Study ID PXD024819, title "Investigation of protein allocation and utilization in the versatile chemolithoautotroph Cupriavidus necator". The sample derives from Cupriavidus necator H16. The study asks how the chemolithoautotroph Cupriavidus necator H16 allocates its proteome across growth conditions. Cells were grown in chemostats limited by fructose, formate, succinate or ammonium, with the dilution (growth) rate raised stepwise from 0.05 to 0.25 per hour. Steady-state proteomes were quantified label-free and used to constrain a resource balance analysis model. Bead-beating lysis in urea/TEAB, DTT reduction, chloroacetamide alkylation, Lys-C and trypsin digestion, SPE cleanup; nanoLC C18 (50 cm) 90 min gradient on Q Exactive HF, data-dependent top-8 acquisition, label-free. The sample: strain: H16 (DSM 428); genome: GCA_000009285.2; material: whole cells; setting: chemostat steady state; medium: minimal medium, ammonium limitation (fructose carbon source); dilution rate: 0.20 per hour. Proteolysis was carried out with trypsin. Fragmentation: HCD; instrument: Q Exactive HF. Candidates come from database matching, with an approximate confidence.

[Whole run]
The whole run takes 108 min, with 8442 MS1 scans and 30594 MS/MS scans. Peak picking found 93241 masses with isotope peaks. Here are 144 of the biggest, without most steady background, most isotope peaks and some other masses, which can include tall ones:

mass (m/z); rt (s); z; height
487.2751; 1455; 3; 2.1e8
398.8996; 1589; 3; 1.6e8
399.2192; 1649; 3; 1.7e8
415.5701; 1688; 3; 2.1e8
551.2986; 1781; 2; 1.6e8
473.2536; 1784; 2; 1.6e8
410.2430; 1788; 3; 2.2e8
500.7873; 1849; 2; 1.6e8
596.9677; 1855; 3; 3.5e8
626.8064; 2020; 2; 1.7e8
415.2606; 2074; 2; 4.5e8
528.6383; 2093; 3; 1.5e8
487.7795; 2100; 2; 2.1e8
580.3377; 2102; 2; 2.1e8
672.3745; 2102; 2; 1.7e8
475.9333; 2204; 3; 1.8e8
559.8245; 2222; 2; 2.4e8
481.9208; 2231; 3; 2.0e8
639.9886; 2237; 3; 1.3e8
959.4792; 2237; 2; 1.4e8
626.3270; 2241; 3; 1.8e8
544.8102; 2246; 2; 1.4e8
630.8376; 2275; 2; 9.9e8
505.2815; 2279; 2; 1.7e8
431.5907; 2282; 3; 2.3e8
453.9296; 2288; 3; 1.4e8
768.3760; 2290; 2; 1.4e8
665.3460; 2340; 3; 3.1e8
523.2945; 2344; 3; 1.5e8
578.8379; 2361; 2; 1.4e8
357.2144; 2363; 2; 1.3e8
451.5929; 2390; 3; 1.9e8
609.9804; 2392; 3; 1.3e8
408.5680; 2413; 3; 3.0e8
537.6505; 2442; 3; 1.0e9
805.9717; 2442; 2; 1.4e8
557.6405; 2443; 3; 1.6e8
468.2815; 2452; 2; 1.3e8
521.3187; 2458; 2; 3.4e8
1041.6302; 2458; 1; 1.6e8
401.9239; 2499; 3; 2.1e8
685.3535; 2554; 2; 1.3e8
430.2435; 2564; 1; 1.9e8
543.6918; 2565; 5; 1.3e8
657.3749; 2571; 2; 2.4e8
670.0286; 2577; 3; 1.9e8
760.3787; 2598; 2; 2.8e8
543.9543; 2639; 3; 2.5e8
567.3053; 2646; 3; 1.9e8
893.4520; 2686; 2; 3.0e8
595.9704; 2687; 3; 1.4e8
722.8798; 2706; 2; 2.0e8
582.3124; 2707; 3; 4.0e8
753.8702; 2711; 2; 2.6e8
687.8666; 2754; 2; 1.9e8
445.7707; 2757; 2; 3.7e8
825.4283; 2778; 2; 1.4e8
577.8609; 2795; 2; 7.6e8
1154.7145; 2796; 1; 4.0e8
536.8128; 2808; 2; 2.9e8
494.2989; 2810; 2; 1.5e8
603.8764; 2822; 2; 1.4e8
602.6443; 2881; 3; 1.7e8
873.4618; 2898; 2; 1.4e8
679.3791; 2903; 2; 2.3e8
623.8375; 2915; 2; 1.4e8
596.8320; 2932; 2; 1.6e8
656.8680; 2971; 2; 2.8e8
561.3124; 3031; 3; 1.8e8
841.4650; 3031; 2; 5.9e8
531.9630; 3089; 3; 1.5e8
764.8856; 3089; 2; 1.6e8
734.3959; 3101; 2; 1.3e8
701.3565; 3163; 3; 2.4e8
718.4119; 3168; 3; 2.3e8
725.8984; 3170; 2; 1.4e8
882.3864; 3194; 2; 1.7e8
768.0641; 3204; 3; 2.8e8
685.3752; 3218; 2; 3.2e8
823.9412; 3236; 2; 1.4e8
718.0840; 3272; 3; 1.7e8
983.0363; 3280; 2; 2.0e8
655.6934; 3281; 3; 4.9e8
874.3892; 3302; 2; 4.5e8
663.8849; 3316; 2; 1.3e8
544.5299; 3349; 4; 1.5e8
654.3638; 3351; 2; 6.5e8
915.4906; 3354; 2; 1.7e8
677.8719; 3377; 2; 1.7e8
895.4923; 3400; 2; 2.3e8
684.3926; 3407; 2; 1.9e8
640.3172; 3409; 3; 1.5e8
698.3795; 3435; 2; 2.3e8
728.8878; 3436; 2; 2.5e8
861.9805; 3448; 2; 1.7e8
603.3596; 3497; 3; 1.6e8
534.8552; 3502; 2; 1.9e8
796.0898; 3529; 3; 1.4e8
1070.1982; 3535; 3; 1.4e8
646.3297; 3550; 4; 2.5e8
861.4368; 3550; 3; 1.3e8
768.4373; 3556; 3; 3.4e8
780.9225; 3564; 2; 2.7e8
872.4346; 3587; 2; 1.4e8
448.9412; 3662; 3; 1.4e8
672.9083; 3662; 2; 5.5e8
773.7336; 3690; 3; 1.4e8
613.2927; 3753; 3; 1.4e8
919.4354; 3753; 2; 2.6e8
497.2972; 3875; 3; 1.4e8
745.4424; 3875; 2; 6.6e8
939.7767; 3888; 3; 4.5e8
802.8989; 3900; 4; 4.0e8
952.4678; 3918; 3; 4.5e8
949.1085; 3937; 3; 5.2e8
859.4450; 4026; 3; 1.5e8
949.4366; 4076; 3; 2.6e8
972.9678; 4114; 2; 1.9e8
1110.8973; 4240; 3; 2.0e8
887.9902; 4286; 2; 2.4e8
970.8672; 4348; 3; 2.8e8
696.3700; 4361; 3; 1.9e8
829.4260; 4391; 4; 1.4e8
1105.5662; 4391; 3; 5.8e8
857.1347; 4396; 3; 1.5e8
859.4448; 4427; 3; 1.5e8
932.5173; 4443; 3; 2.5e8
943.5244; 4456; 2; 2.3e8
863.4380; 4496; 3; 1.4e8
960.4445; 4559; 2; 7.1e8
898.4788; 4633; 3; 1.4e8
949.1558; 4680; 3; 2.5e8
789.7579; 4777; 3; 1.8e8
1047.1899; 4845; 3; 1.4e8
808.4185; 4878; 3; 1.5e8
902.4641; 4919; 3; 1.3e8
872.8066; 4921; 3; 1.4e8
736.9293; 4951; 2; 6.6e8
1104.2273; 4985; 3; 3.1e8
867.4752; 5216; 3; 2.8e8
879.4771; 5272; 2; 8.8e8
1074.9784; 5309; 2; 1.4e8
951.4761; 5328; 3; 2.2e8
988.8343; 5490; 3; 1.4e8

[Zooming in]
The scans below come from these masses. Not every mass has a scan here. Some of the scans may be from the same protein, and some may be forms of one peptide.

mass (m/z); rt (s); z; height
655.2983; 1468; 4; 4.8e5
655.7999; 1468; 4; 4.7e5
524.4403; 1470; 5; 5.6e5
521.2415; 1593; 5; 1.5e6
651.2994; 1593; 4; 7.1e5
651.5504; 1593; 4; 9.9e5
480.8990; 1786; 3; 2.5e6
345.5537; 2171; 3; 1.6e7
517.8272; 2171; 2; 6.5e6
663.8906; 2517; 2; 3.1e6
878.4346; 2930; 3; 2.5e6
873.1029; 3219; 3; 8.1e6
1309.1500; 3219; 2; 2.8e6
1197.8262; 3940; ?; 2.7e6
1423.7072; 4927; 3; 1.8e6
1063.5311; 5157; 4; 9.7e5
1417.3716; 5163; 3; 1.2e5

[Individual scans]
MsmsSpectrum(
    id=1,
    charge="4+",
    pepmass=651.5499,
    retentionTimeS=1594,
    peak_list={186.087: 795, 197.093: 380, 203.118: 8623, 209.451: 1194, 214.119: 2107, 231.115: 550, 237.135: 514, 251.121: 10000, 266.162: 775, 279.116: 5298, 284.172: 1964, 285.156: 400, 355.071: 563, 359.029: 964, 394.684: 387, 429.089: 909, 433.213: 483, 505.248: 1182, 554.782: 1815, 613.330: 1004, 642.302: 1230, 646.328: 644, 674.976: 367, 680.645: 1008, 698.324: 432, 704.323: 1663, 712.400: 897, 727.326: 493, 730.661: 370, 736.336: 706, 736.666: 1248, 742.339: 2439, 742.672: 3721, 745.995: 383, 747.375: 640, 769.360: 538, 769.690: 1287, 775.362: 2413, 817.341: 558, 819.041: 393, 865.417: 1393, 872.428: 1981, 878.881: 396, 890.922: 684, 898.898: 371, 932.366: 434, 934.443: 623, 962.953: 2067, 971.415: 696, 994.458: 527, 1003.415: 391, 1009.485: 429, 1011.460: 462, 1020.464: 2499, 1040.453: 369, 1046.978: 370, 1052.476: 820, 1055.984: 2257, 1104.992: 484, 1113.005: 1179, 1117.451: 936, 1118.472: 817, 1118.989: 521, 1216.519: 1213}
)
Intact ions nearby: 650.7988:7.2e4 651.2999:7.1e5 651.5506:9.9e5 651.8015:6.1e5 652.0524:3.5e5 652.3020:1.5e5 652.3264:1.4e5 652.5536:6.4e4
Identified fragments: 284.172 (y2), 613.330 (y5), 712.400 (y6), 872.428 (y7), 1009.485 (y8), 505.248 (y8²⁺), 554.782 (y9²⁺), 747.375 (y12²⁺), 890.922 (y15²⁺), 934.443 (y16²⁺), 962.953 (y17²⁺), 642.302 (y17³⁺), 1020.464 (y18²⁺), 680.645 (y18³⁺), 1055.984 (y19²⁺), 704.323 (y19³⁺), 1113.005 (y20²⁺), 742.339 (y20³⁺), 775.362 (y21³⁺), 819.041 (y22³⁺), 279.116 (b2), 730.661 (b20³⁺), 266.162 (y2-H2O), 1011.460 (y18-H2O²⁺), 1046.978 (y19-H2O²⁺), 251.121 (a2), 186.087 (int(NA)), 214.119 (int(VN)), 231.115 (int(MV)), 237.135 (int(VH)), 285.156 (int(VNA)), 742.672 (y20³⁺ isotope)
Candidate sequences:
- FMVNADGSTGERNDVHC(+57.02)VSIEHK at M+1 | 99%
Protein: 3-methylmercaptopropionyl-CoA dehydrogenase (H16_A0816, Q0KDF8)

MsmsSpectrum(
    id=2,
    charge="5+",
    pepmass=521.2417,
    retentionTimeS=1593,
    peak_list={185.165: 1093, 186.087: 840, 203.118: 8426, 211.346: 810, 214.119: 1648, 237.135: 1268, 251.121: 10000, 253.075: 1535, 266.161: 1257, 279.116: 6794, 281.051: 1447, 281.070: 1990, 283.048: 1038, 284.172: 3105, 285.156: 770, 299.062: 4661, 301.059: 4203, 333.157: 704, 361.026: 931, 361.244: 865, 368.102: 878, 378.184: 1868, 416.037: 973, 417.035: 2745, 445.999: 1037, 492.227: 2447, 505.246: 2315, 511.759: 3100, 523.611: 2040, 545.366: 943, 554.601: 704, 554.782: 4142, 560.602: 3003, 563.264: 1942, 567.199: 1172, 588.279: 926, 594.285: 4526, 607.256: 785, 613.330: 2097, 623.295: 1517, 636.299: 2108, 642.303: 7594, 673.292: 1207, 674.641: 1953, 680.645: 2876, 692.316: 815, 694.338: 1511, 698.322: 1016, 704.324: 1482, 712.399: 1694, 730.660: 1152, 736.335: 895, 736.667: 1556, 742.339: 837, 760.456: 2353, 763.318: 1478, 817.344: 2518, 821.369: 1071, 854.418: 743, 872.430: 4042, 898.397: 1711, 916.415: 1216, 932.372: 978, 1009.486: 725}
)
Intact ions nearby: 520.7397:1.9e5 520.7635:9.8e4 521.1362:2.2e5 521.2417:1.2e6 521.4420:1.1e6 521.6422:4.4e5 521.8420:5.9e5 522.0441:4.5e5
Identified fragments: 284.172 (y2), 613.330 (y5), 712.399 (y6), 872.430 (y7), 1009.486 (y8), 505.246 (y8²⁺), 554.782 (y9²⁺), 560.602 (y14³⁺), 594.285 (y15³⁺), 623.295 (y16³⁺), 642.303 (y17³⁺), 680.645 (y18³⁺), 704.324 (y19³⁺), 742.339 (y20³⁺), 279.116 (b2), 378.184 (b3), 492.227 (b4), 563.264 (b5), 730.660 (b20³⁺), 266.161 (y2-H2O), 854.418 (y7-H2O), 251.121 (a2), 186.087 (int(NA)), 214.119 (int(VN)), 237.135 (int(VH)), 285.156 (int(VNA))
Candidate sequences:
- FMVNADGSTGERNDVHC(+57.02)VSIEHK | 99%
Protein: 3-methylmercaptopropionyl-CoA dehydrogenase (H16_A0816, Q0KDF8)

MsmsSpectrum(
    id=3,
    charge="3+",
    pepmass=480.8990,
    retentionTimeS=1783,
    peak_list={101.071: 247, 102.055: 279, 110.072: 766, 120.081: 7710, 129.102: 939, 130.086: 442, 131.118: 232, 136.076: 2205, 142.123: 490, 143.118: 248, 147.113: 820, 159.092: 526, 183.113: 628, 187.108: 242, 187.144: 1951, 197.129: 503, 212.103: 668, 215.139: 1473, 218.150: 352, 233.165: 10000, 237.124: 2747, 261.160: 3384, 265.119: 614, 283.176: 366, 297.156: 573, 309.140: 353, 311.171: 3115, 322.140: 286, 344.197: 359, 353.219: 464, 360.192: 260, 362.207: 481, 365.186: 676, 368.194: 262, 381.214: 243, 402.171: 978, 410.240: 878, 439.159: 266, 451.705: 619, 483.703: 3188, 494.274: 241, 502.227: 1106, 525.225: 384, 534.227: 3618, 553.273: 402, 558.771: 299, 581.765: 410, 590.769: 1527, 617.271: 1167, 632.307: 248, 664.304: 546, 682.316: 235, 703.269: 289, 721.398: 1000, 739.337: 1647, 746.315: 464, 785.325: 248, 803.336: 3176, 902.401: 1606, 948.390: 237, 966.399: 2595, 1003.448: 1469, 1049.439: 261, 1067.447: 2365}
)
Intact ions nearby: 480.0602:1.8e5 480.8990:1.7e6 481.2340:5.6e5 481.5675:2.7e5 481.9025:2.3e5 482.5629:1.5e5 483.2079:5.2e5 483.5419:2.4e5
Identified fragments: 147.113 (y1), 218.150 (y2), 365.186 (y3), 617.271 (y5), 309.140 (y5²⁺), 746.315 (y6), 803.336 (y7), 402.171 (y7²⁺), 966.399 (y8), 483.703 (y8²⁺), 1067.447 (y9), 534.227 (y9²⁺), 590.769 (y10²⁺), 664.304 (y11²⁺), 261.160 (b2), 129.102 (y1-H2O), 130.086 (y1-NH3), 553.273 (y5-CH4SO), 682.316 (y6-CH4SO), 739.337 (y7-CH4SO), 785.325 (y7-H2O), 902.401 (y8-CH4SO), 948.390 (y8-H2O), 451.705 (y8-CH4SO²⁺), 1003.448 (y9-CH4SO), 1049.439 (y9-H2O), 502.227 (y9-CH4SO²⁺), 525.225 (y9-H2O²⁺), 558.771 (y10-CH4SO²⁺), 581.765 (y10-H2O²⁺), 632.307 (y11-CH4SO²⁺), 233.165 (a2), 187.144 (int(IT-CO)), 197.129 (int(IT-H2O)), 215.139 (int(IT)), 237.124 (int(TY-CO)), 265.119 (int(TY)), 322.140 (int(TYG)), 344.197 (int(FIT-H2O)), 362.207 (int(FIT)), 439.159 (int(GEHD)), 102.055 (E immonium), 110.072 (H immonium), 120.081 (F immonium), 136.076 (Y immonium)
Candidate sequences:
- IFITYGEHDM(+15.99)AK | 99%
Protein: 3-methylmercaptopropionyl-CoA dehydrogenase (H16_A0816, Q0KDF8)

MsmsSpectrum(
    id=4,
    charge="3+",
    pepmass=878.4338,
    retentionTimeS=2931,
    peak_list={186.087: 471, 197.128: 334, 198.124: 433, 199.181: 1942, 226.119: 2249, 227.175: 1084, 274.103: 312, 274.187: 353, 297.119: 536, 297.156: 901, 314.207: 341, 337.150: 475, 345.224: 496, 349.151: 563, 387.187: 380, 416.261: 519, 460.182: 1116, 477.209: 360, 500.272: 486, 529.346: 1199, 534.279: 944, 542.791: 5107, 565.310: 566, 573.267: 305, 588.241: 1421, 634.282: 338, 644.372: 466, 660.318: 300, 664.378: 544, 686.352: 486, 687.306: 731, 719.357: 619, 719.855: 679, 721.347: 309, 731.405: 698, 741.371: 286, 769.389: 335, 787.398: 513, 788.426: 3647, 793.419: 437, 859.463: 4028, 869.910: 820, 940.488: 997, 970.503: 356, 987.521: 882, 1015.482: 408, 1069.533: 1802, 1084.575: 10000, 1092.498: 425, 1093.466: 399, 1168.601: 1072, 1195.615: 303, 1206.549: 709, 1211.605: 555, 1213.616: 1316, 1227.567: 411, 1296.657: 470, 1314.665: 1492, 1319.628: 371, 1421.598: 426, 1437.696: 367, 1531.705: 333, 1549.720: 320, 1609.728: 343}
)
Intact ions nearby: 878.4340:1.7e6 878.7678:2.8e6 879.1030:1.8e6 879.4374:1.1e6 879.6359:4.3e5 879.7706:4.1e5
Identified fragments: 274.187 (y2), 345.224 (y3), 416.261 (y4), 529.346 (y5), 644.372 (y6), 731.405 (y7), 788.426 (y8), 859.463 (y9), 987.521 (y10), 1084.575 (y11), 542.791 (y11²⁺), 1213.616 (y12), 1314.665 (y13), 227.175 (b2), 314.207 (b3), 500.272 (b5), 686.352 (b6), 787.398 (b7), 1092.498 (b10), 1206.549 (b11), 1319.628 (b12), 1549.720 (b14), 970.503 (y10-NH3), 534.279 (y11-NH3²⁺), 1195.615 (y12-H2O), 1296.657 (y13-H2O), 769.389 (b7-H2O), 1531.705 (b14-H2O), 199.181 (a2), 198.124 (int(PQ-CO)), 226.119 (int(PQ)), 274.103 (int(SGE)), 297.156 (int(PQA)), 387.187 (int(ISGE)), 460.182 (int(SGEW))
Candidate sequences:
- LISGEWTGTM(+15.99)NLTEPQAGSDLAAVR | 99%
Protein: 3-methylmercaptopropionyl-CoA dehydrogenase (H16_A0816, Q0KDF8)

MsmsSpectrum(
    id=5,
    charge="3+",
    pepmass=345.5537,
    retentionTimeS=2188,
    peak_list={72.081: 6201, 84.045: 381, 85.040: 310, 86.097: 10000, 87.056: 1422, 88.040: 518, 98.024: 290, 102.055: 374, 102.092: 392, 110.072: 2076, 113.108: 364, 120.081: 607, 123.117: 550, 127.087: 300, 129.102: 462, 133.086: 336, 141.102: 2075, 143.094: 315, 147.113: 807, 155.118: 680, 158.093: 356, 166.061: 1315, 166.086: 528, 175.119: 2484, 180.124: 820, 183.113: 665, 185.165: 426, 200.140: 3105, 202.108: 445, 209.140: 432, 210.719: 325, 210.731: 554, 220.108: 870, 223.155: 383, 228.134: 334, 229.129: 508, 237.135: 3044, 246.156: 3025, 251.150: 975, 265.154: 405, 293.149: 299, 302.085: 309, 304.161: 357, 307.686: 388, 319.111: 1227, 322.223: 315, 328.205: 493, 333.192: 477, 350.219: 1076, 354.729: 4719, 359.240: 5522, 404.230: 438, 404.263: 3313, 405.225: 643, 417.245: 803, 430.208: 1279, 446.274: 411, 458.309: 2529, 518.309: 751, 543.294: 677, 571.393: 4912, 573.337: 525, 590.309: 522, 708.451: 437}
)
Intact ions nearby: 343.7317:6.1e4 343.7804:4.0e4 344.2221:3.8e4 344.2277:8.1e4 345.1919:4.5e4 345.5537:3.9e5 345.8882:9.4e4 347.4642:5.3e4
Identified fragments: 175.119 (y1), 246.156 (y2), 359.240 (y3), 180.124 (y3²⁺), 458.309 (y4), 571.393 (y5), 708.451 (y6), 354.729 (y6²⁺), 404.263 (y7²⁺), 228.134 (b2), 158.093 (y1-NH3), 229.129 (y2-NH3), 87.056 (a1), 200.140 (a2), 209.140 (int(VH-CO)), 223.155 (int(HL-CO)), 237.135 (int(VH)), 251.150 (int(HL)), 350.219 (int(IVH)), 72.081 (V immonium), 86.097 (L/I immonium), 110.072 (H immonium)
Candidate sequences:
- NIVHLVLAR | 99%
Protein: 3-methylmercaptopropionyl-CoA dehydrogenase (H16_A0816, Q0KDF8)

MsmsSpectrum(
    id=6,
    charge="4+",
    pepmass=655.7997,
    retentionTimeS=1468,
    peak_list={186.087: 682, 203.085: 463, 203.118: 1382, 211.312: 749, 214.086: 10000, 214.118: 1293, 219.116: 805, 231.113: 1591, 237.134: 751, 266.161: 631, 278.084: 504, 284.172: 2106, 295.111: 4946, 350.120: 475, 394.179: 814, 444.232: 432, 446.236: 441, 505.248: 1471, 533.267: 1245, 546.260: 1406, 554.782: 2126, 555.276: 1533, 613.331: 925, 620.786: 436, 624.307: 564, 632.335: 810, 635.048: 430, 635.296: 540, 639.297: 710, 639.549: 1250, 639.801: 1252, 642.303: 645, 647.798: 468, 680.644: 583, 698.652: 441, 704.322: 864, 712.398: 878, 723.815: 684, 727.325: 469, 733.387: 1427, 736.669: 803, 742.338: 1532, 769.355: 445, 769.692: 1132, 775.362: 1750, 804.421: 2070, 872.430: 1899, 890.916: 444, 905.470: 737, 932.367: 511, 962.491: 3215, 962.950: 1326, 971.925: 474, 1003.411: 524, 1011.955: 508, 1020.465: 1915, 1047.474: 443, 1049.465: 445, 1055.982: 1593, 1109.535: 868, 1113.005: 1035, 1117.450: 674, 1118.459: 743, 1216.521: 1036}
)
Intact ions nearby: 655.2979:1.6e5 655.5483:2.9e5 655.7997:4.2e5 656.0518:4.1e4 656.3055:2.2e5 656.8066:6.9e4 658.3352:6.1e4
Identified fragments: 284.172 (y2), 613.331 (y5), 712.398 (y6), 872.430 (y7), 505.248 (y8²⁺), 554.782 (y9²⁺), 890.916 (y15²⁺), 962.950 (y17²⁺), 642.303 (y17³⁺), 1020.465 (y18²⁺), 680.644 (y18³⁺), 1055.982 (y19²⁺), 704.322 (y19³⁺), 1113.005 (y20²⁺), 742.338 (y20³⁺), 775.362 (y21³⁺), 295.111 (b2), 394.179 (b3), 266.161 (y2-H2O), 1011.955 (y18-NH3²⁺), 1047.474 (y19-NH3²⁺), 231.113 (b2-CH4SO), 639.297 (precursor-CH4SO⁴⁺), 639.549 (precursor-CH4SO⁴⁺ isotope), 639.801 (precursor-CH4SO⁴⁺ 2nd isotope)
Candidate sequences:
- FM(+15.99)VNADGSTGERNDVHC(+57.02)VSIEHK at M+2 | 99%
Protein: 3-methylmercaptopropionyl-CoA dehydrogenase (H16_A0816, Q0KDF8)

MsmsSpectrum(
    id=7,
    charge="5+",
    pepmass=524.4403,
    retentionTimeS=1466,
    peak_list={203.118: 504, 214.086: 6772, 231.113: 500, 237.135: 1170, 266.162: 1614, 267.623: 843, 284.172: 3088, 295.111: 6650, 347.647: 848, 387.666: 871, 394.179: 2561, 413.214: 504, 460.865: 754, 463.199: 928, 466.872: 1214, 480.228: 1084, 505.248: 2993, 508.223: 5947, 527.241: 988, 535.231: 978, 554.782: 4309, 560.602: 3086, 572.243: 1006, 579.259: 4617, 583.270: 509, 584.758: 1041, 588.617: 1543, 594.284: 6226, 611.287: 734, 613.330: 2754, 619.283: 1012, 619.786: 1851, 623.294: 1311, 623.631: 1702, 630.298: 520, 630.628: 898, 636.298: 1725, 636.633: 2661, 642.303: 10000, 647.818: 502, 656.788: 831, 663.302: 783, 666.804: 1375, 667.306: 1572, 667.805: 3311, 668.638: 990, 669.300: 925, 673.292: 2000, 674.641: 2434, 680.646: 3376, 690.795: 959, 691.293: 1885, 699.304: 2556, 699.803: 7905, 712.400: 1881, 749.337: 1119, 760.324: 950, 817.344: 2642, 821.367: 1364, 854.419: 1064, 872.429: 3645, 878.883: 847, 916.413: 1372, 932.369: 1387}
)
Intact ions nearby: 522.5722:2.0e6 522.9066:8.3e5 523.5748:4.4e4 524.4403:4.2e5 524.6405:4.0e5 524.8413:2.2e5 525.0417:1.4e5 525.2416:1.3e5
Compared with scan 2, the neutral mass is about 15.99 Da heavier. Recurring here: scan 2's y7, y8²⁺, y9²⁺, y14³⁺, y15³⁺, y16³⁺, y17³⁺ and y18³⁺. Shifted by that mass: that scan's b2 to 295.111, b3 to 394.179, b4 to 508.223, b5 to 579.259.
Identified fragments: 284.172 (y2), 413.214 (y3), 613.330 (y5), 712.400 (y6), 872.429 (y7), 505.248 (y8²⁺), 554.782 (y9²⁺), 560.602 (y14³⁺), 594.284 (y15³⁺), 623.294 (y16³⁺), 642.303 (y17³⁺), 680.646 (y18³⁺), 295.111 (b2), 394.179 (b3), 508.223 (b4), 579.259 (b5), 266.162 (y2-H2O), 854.419 (y7-H2O), 231.113 (b2-CH4SO), 480.228 (a4), 237.135 (int(VH)), 623.631 (y16³⁺ isotope)
Candidate sequences:
- FM(+15.99)VNADGSTGERNDVHC(+57.02)VSIEHK | 99%
Protein: 3-methylmercaptopropionyl-CoA dehydrogenase (H16_A0816, Q0KDF8)

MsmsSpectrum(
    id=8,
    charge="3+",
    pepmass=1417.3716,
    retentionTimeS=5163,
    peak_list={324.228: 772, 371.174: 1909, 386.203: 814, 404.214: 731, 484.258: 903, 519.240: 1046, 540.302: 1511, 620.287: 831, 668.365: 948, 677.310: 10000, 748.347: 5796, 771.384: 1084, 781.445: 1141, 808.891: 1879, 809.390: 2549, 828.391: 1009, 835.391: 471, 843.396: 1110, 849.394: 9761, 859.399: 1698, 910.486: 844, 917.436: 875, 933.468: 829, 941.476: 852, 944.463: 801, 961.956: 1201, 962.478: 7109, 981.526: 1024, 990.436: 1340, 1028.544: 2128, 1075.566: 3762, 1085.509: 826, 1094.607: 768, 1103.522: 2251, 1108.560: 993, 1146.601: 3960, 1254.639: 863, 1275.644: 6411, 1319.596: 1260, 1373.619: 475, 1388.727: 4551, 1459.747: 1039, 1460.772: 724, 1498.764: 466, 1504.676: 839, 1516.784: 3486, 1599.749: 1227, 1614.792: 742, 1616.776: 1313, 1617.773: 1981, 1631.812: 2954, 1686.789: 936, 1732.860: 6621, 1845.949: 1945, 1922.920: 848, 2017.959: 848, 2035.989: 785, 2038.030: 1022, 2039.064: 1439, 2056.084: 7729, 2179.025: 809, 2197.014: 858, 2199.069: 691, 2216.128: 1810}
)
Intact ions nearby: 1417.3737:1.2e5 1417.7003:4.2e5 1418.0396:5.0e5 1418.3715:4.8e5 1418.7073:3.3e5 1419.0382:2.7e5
Identified fragments: 404.214 (y3), 519.240 (y4), 620.287 (y5), 677.310 (y6), 748.347 (y7), 849.394 (y8), 962.478 (y9), 1075.566 (y10), 1146.601 (y11), 1275.644 (y12), 1388.727 (y13), 1516.784 (y15), 1631.812 (y16), 1732.860 (y17), 1845.949 (y18), 2056.084 (y20), 1028.544 (y20²⁺), 2216.128 (y21), 1108.560 (y21²⁺), 859.399 (b8), 990.436 (b9), 1103.522 (b10), 1616.776 (b15), 386.203 (y3-H2O), 944.463 (y9-H2O), 1498.764 (y15-H2O), 1614.792 (y16-NH3), 2039.064 (y20-NH3), 2199.069 (y21-NH3), 1085.509 (b10-H2O), 1599.749 (b15-NH3), 1686.789 (b16-NH3), 2017.959 (b19-NH3), 324.228 (int(PLL)), 371.174 (int(LC(+57.02)P)), 484.258 (int(LC(+57.02)PL)), 540.302 (int(PLLTD)), 1617.773 (b15 isotope)
Candidate sequences:
- LVATAC(+57.02)NEMLNTANLSFALC(+57.02)PLLTDGAIEALLTAGTDEQK | 99%
Protein: 3-methylmercaptopropionyl-CoA dehydrogenase (H16_A0816, Q0KDF8)

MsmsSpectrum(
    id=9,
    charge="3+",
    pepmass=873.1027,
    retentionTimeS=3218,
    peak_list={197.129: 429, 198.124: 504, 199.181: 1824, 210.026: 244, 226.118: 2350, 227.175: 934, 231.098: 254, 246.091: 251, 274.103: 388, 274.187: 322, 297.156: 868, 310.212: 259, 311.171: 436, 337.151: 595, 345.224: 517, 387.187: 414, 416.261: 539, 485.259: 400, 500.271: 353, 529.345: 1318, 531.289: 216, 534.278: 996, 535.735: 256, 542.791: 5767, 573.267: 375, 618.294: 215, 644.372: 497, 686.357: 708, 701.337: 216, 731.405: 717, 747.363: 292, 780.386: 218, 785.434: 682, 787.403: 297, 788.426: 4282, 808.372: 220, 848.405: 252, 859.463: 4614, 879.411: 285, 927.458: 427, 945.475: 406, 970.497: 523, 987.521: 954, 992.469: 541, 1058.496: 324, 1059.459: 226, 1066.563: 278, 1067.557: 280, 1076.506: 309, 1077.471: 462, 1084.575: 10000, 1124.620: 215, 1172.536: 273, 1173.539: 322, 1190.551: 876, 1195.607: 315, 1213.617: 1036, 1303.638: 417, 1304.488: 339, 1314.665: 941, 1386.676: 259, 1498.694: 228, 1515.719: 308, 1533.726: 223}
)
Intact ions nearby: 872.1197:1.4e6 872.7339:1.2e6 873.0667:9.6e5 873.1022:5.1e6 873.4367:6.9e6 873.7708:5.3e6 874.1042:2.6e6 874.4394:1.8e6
Compared with scan 4, the neutral mass is about 15.99 Da lighter. The peaks in common include scan 4's y7, y8, y9, y10, y11, y11²⁺, y12 and y13. Moved by the same mass: scan 4's b10 to 1076.506, b11 to 1190.551, b12 to 1303.638, b14 to 1533.726.
Identified fragments: 274.187 (y2), 345.224 (y3), 416.261 (y4), 529.345 (y5), 644.372 (y6), 731.405 (y7), 788.426 (y8), 859.463 (y9), 987.521 (y10), 1084.575 (y11), 542.791 (y11²⁺), 1213.617 (y12), 1314.665 (y13), 227.175 (b2), 500.271 (b5), 686.357 (b6), 787.403 (b7), 945.475 (b9), 1076.506 (b10), 1190.551 (b11), 1303.638 (b12), 1533.726 (b14), 970.497 (y10-NH3), 485.259 (y10-H2O²⁺), 1066.563 (y11-H2O), 1067.557 (y11-NH3), 534.278 (y11-NH3²⁺), 1195.607 (y12-H2O), 927.458 (b9-H2O), 1058.496 (b10-H2O), 1172.536 (b11-H2O), 1386.676 (b13-H2O), 1515.719 (b14-H2O), 199.181 (a2), 198.124 (int(PQ-CO)), 226.118 (int(PQ)), 231.098 (int(TE)), 246.091 (int(MN)), 274.103 (int(SGE)), 297.156 (int(PQA)), 387.187 (int(ISGE)), 1173.539 (b11-H2O isotope)
Candidate sequences:
- LISGEWTGTMNLTEPQAGSDLAAVR | 99%
Protein: 3-methylmercaptopropionyl-CoA dehydrogenase (H16_A0816, Q0KDF8)

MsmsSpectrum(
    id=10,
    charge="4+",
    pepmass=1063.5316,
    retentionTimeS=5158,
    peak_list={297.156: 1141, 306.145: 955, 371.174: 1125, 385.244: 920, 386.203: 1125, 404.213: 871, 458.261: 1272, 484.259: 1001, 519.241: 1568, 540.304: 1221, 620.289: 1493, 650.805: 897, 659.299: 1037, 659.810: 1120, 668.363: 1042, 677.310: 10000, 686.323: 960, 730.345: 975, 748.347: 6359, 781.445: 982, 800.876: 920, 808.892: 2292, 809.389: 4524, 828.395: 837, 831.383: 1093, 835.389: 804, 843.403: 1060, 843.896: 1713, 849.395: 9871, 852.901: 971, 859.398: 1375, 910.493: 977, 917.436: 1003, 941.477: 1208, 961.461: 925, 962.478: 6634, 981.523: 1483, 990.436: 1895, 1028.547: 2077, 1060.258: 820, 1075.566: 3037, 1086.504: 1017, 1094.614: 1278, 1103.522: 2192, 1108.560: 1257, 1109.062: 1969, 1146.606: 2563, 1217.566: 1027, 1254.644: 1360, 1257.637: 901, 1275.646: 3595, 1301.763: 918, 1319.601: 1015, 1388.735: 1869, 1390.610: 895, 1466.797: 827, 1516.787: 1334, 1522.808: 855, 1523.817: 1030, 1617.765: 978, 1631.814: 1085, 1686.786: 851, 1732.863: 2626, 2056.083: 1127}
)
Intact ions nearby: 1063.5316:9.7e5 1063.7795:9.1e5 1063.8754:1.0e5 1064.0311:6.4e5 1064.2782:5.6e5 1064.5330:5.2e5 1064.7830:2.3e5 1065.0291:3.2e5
Identified fragments: 404.213 (y3), 519.241 (y4), 620.289 (y5), 677.310 (y6), 748.347 (y7), 849.395 (y8), 962.478 (y9), 1075.566 (y10), 1146.606 (y11), 1275.646 (y12), 1388.735 (y13), 1516.787 (y15), 1631.814 (y16), 1732.863 (y17), 2056.083 (y20), 1028.547 (y20²⁺), 1108.560 (y21²⁺), 385.244 (b4), 859.398 (b8), 990.436 (b9), 1103.522 (b10), 1217.566 (b11), 386.203 (y3-H2O), 659.299 (y6-H2O), 831.383 (y8-H2O), 1257.637 (y12-H2O), 1086.504 (b10-NH3), 1686.786 (b16-NH3), 306.145 (int(SFA)), 371.174 (int(LC(+57.02)P)), 484.259 (int(LC(+57.02)PL)), 540.304 (int(PLLTD)), 1109.062 (y21²⁺ isotope)
Candidate sequences:
- LVATAC(+57.02)NEMLNTANLSFALC(+57.02)PLLTDGAIEALLTAGTDEQK at M+1 | 98%
Protein: 3-methylmercaptopropionyl-CoA dehydrogenase (H16_A0816, Q0KDF8)

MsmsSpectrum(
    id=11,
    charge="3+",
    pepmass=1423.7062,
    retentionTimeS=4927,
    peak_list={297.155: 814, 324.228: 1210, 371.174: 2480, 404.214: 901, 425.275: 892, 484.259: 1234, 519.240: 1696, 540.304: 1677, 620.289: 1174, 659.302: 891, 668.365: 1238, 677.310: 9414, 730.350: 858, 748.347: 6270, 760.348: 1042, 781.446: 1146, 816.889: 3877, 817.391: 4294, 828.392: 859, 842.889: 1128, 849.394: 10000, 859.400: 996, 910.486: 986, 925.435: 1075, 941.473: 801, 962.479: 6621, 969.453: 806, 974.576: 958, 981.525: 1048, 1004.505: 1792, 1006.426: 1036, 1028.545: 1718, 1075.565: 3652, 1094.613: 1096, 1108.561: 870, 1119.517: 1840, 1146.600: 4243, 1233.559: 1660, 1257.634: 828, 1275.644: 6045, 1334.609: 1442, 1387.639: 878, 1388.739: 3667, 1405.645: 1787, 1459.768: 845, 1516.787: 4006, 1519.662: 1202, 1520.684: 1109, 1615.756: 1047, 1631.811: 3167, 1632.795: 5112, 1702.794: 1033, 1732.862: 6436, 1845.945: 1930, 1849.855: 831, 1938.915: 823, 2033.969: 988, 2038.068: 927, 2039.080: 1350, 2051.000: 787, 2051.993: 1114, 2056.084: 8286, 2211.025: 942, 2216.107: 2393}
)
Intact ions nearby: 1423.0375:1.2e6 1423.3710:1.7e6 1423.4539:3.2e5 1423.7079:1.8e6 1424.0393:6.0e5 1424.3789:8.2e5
Identified fragments: 404.214 (y3), 519.240 (y4), 620.289 (y5), 677.310 (y6), 748.347 (y7), 849.394 (y8), 962.479 (y9), 1075.565 (y10), 1146.600 (y11), 1275.644 (y12), 1388.739 (y13), 1459.768 (y14), 1516.787 (y15), 1631.811 (y16), 1732.862 (y17), 1845.945 (y18), 2056.084 (y20), 1028.545 (y20²⁺), 2216.107 (y21), 1108.561 (y21²⁺), 730.350 (b7), 859.400 (b8), 1006.426 (b9), 1119.517 (b10), 1233.559 (b11), 1334.609 (b12), 1405.645 (b13), 2051.000 (b19), 2211.025 (b20), 659.302 (y6-H2O), 1257.634 (y12-H2O), 2038.068 (y20-H2O), 1387.639 (b13-H2O), 1615.756 (b15-NH3), 1849.855 (b17-NH3), 2033.969 (b19-NH3), 324.228 (int(PLL)), 371.174 (int(LC(+57.02)P)), 425.275 (int(PLLT)), 484.259 (int(LC(+57.02)PL)), 540.304 (int(PLLTD)), 2039.080 (y20-H2O isotope), 2051.993 (b19 isotope)
Candidate sequences:
- LVATAC(+57.02)NEM(+15.99)LNTANLSFALC(+57.02)PLLTDGAIEALLTAGTDEQK at M+3 | 99%
Protein: 3-methylmercaptopropionyl-CoA dehydrogenase (H16_A0816, Q0KDF8)

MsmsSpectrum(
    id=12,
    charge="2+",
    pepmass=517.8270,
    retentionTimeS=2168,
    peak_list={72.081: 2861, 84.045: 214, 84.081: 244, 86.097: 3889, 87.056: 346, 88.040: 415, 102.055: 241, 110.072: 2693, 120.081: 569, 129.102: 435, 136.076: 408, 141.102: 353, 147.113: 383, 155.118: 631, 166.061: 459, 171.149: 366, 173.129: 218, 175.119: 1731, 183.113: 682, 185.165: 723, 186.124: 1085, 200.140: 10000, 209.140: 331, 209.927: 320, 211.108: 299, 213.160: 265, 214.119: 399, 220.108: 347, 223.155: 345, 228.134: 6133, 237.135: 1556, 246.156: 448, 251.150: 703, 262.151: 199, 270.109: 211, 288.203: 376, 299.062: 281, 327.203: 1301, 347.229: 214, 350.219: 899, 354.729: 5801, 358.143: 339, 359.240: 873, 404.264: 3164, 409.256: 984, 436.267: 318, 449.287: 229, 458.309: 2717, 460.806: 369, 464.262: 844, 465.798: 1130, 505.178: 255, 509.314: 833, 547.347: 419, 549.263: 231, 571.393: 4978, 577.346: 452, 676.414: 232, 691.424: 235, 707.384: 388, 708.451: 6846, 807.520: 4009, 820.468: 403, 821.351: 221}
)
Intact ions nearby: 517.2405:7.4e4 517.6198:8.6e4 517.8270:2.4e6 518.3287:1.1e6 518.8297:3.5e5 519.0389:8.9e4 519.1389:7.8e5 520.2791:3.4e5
The same neutral mass as scan 5, in a different charge state and at about the same time. Recurring here: that scan's y1, y2, y3, y4, y5, y6, y6²⁺ and y7²⁺.
Identified fragments: 175.119 (y1), 246.156 (y2), 359.240 (y3), 458.309 (y4), 571.393 (y5), 708.451 (y6), 354.729 (y6²⁺), 807.520 (y7), 404.264 (y7²⁺), 460.806 (y8²⁺), 228.134 (b2), 327.203 (b3), 464.262 (b4), 577.346 (b5), 676.414 (b6), 691.424 (y6-NH3), 211.108 (b2-NH3), 87.056 (a1), 200.140 (a2), 436.267 (a4), 509.314 (precursor-NH3²⁺), 185.165 (int(IV-CO)), 209.140 (int(VH-CO)), 213.160 (int(IV)), 223.155 (int(HL-CO)), 237.135 (int(VH)), 251.150 (int(HL)), 350.219 (int(IVH)), 449.287 (int(VHLV)), 72.081 (V immonium), 86.097 (L/I immonium), 110.072 (H immonium)
Candidate sequences:
- NIVHLVLAR | 99%
Protein: 3-methylmercaptopropionyl-CoA dehydrogenase (H16_A0816, Q0KDF8)

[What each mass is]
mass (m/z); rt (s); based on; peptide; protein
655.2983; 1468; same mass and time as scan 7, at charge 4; FM(+15.99)VNADGSTGERNDVHC(+57.02)VSIEHK; 3-methylmercaptopropionyl-CoA dehydrogenase (Q0KDF8)
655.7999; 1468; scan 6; FM(+15.99)VNADGSTGERNDVHC(+57.02)VSIEHK at M+2; 3-methylmercaptopropionyl-CoA dehydrogenase (Q0KDF8)
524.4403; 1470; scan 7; FM(+15.99)VNADGSTGERNDVHC(+57.02)VSIEHK; 3-methylmercaptopropionyl-CoA dehydrogenase (Q0KDF8)
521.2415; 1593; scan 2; FMVNADGSTGERNDVHC(+57.02)VSIEHK; 3-methylmercaptopropionyl-CoA dehydrogenase (Q0KDF8)
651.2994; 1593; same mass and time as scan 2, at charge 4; FMVNADGSTGERNDVHC(+57.02)VSIEHK; 3-methylmercaptopropionyl-CoA dehydrogenase (Q0KDF8)
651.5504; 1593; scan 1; FMVNADGSTGERNDVHC(+57.02)VSIEHK at M+1; 3-methylmercaptopropionyl-CoA dehydrogenase (Q0KDF8)
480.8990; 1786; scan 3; IFITYGEHDM(+15.99)AK; 3-methylmercaptopropionyl-CoA dehydrogenase (Q0KDF8)
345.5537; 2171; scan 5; NIVHLVLAR; 3-methylmercaptopropionyl-CoA dehydrogenase (Q0KDF8)
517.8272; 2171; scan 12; NIVHLVLAR; 3-methylmercaptopropionyl-CoA dehydrogenase (Q0KDF8)
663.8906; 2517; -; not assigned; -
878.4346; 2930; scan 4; LISGEWTGTM(+15.99)NLTEPQAGSDLAAVR; 3-methylmercaptopropionyl-CoA dehydrogenase (Q0KDF8)
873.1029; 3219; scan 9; LISGEWTGTMNLTEPQAGSDLAAVR; 3-methylmercaptopropionyl-CoA dehydrogenase (Q0KDF8)
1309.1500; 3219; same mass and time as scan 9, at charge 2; LISGEWTGTMNLTEPQAGSDLAAVR; 3-methylmercaptopropionyl-CoA dehydrogenase (Q0KDF8)
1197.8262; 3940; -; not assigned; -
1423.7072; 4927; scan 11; LVATAC(+57.02)NEM(+15.99)LNTANLSFALC(+57.02)PLLTDGAIEALLTAGTDEQK at M+3; 3-methylmercaptopropionyl-CoA dehydrogenase (Q0KDF8)
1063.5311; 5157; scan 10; LVATAC(+57.02)NEMLNTANLSFALC(+57.02)PLLTDGAIEALLTAGTDEQK at M+1; 3-methylmercaptopropionyl-CoA dehydrogenase (Q0KDF8)
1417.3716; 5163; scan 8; LVATAC(+57.02)NEMLNTANLSFALC(+57.02)PLLTDGAIEALLTAGTDEQK; 3-methylmercaptopropionyl-CoA dehydrogenase (Q0KDF8)

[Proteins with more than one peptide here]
- Scans 1, 2, 3, 4, 5, 6, 7, 8, 9, 10, 11 and 12: 5 peptides of 3-methylmercaptopropionyl-CoA dehydrogenase (H16_A0816, Q0KDF8). These scans cover residues 106-145, 152-176, 194-214 and 233-255 of its 594 residues.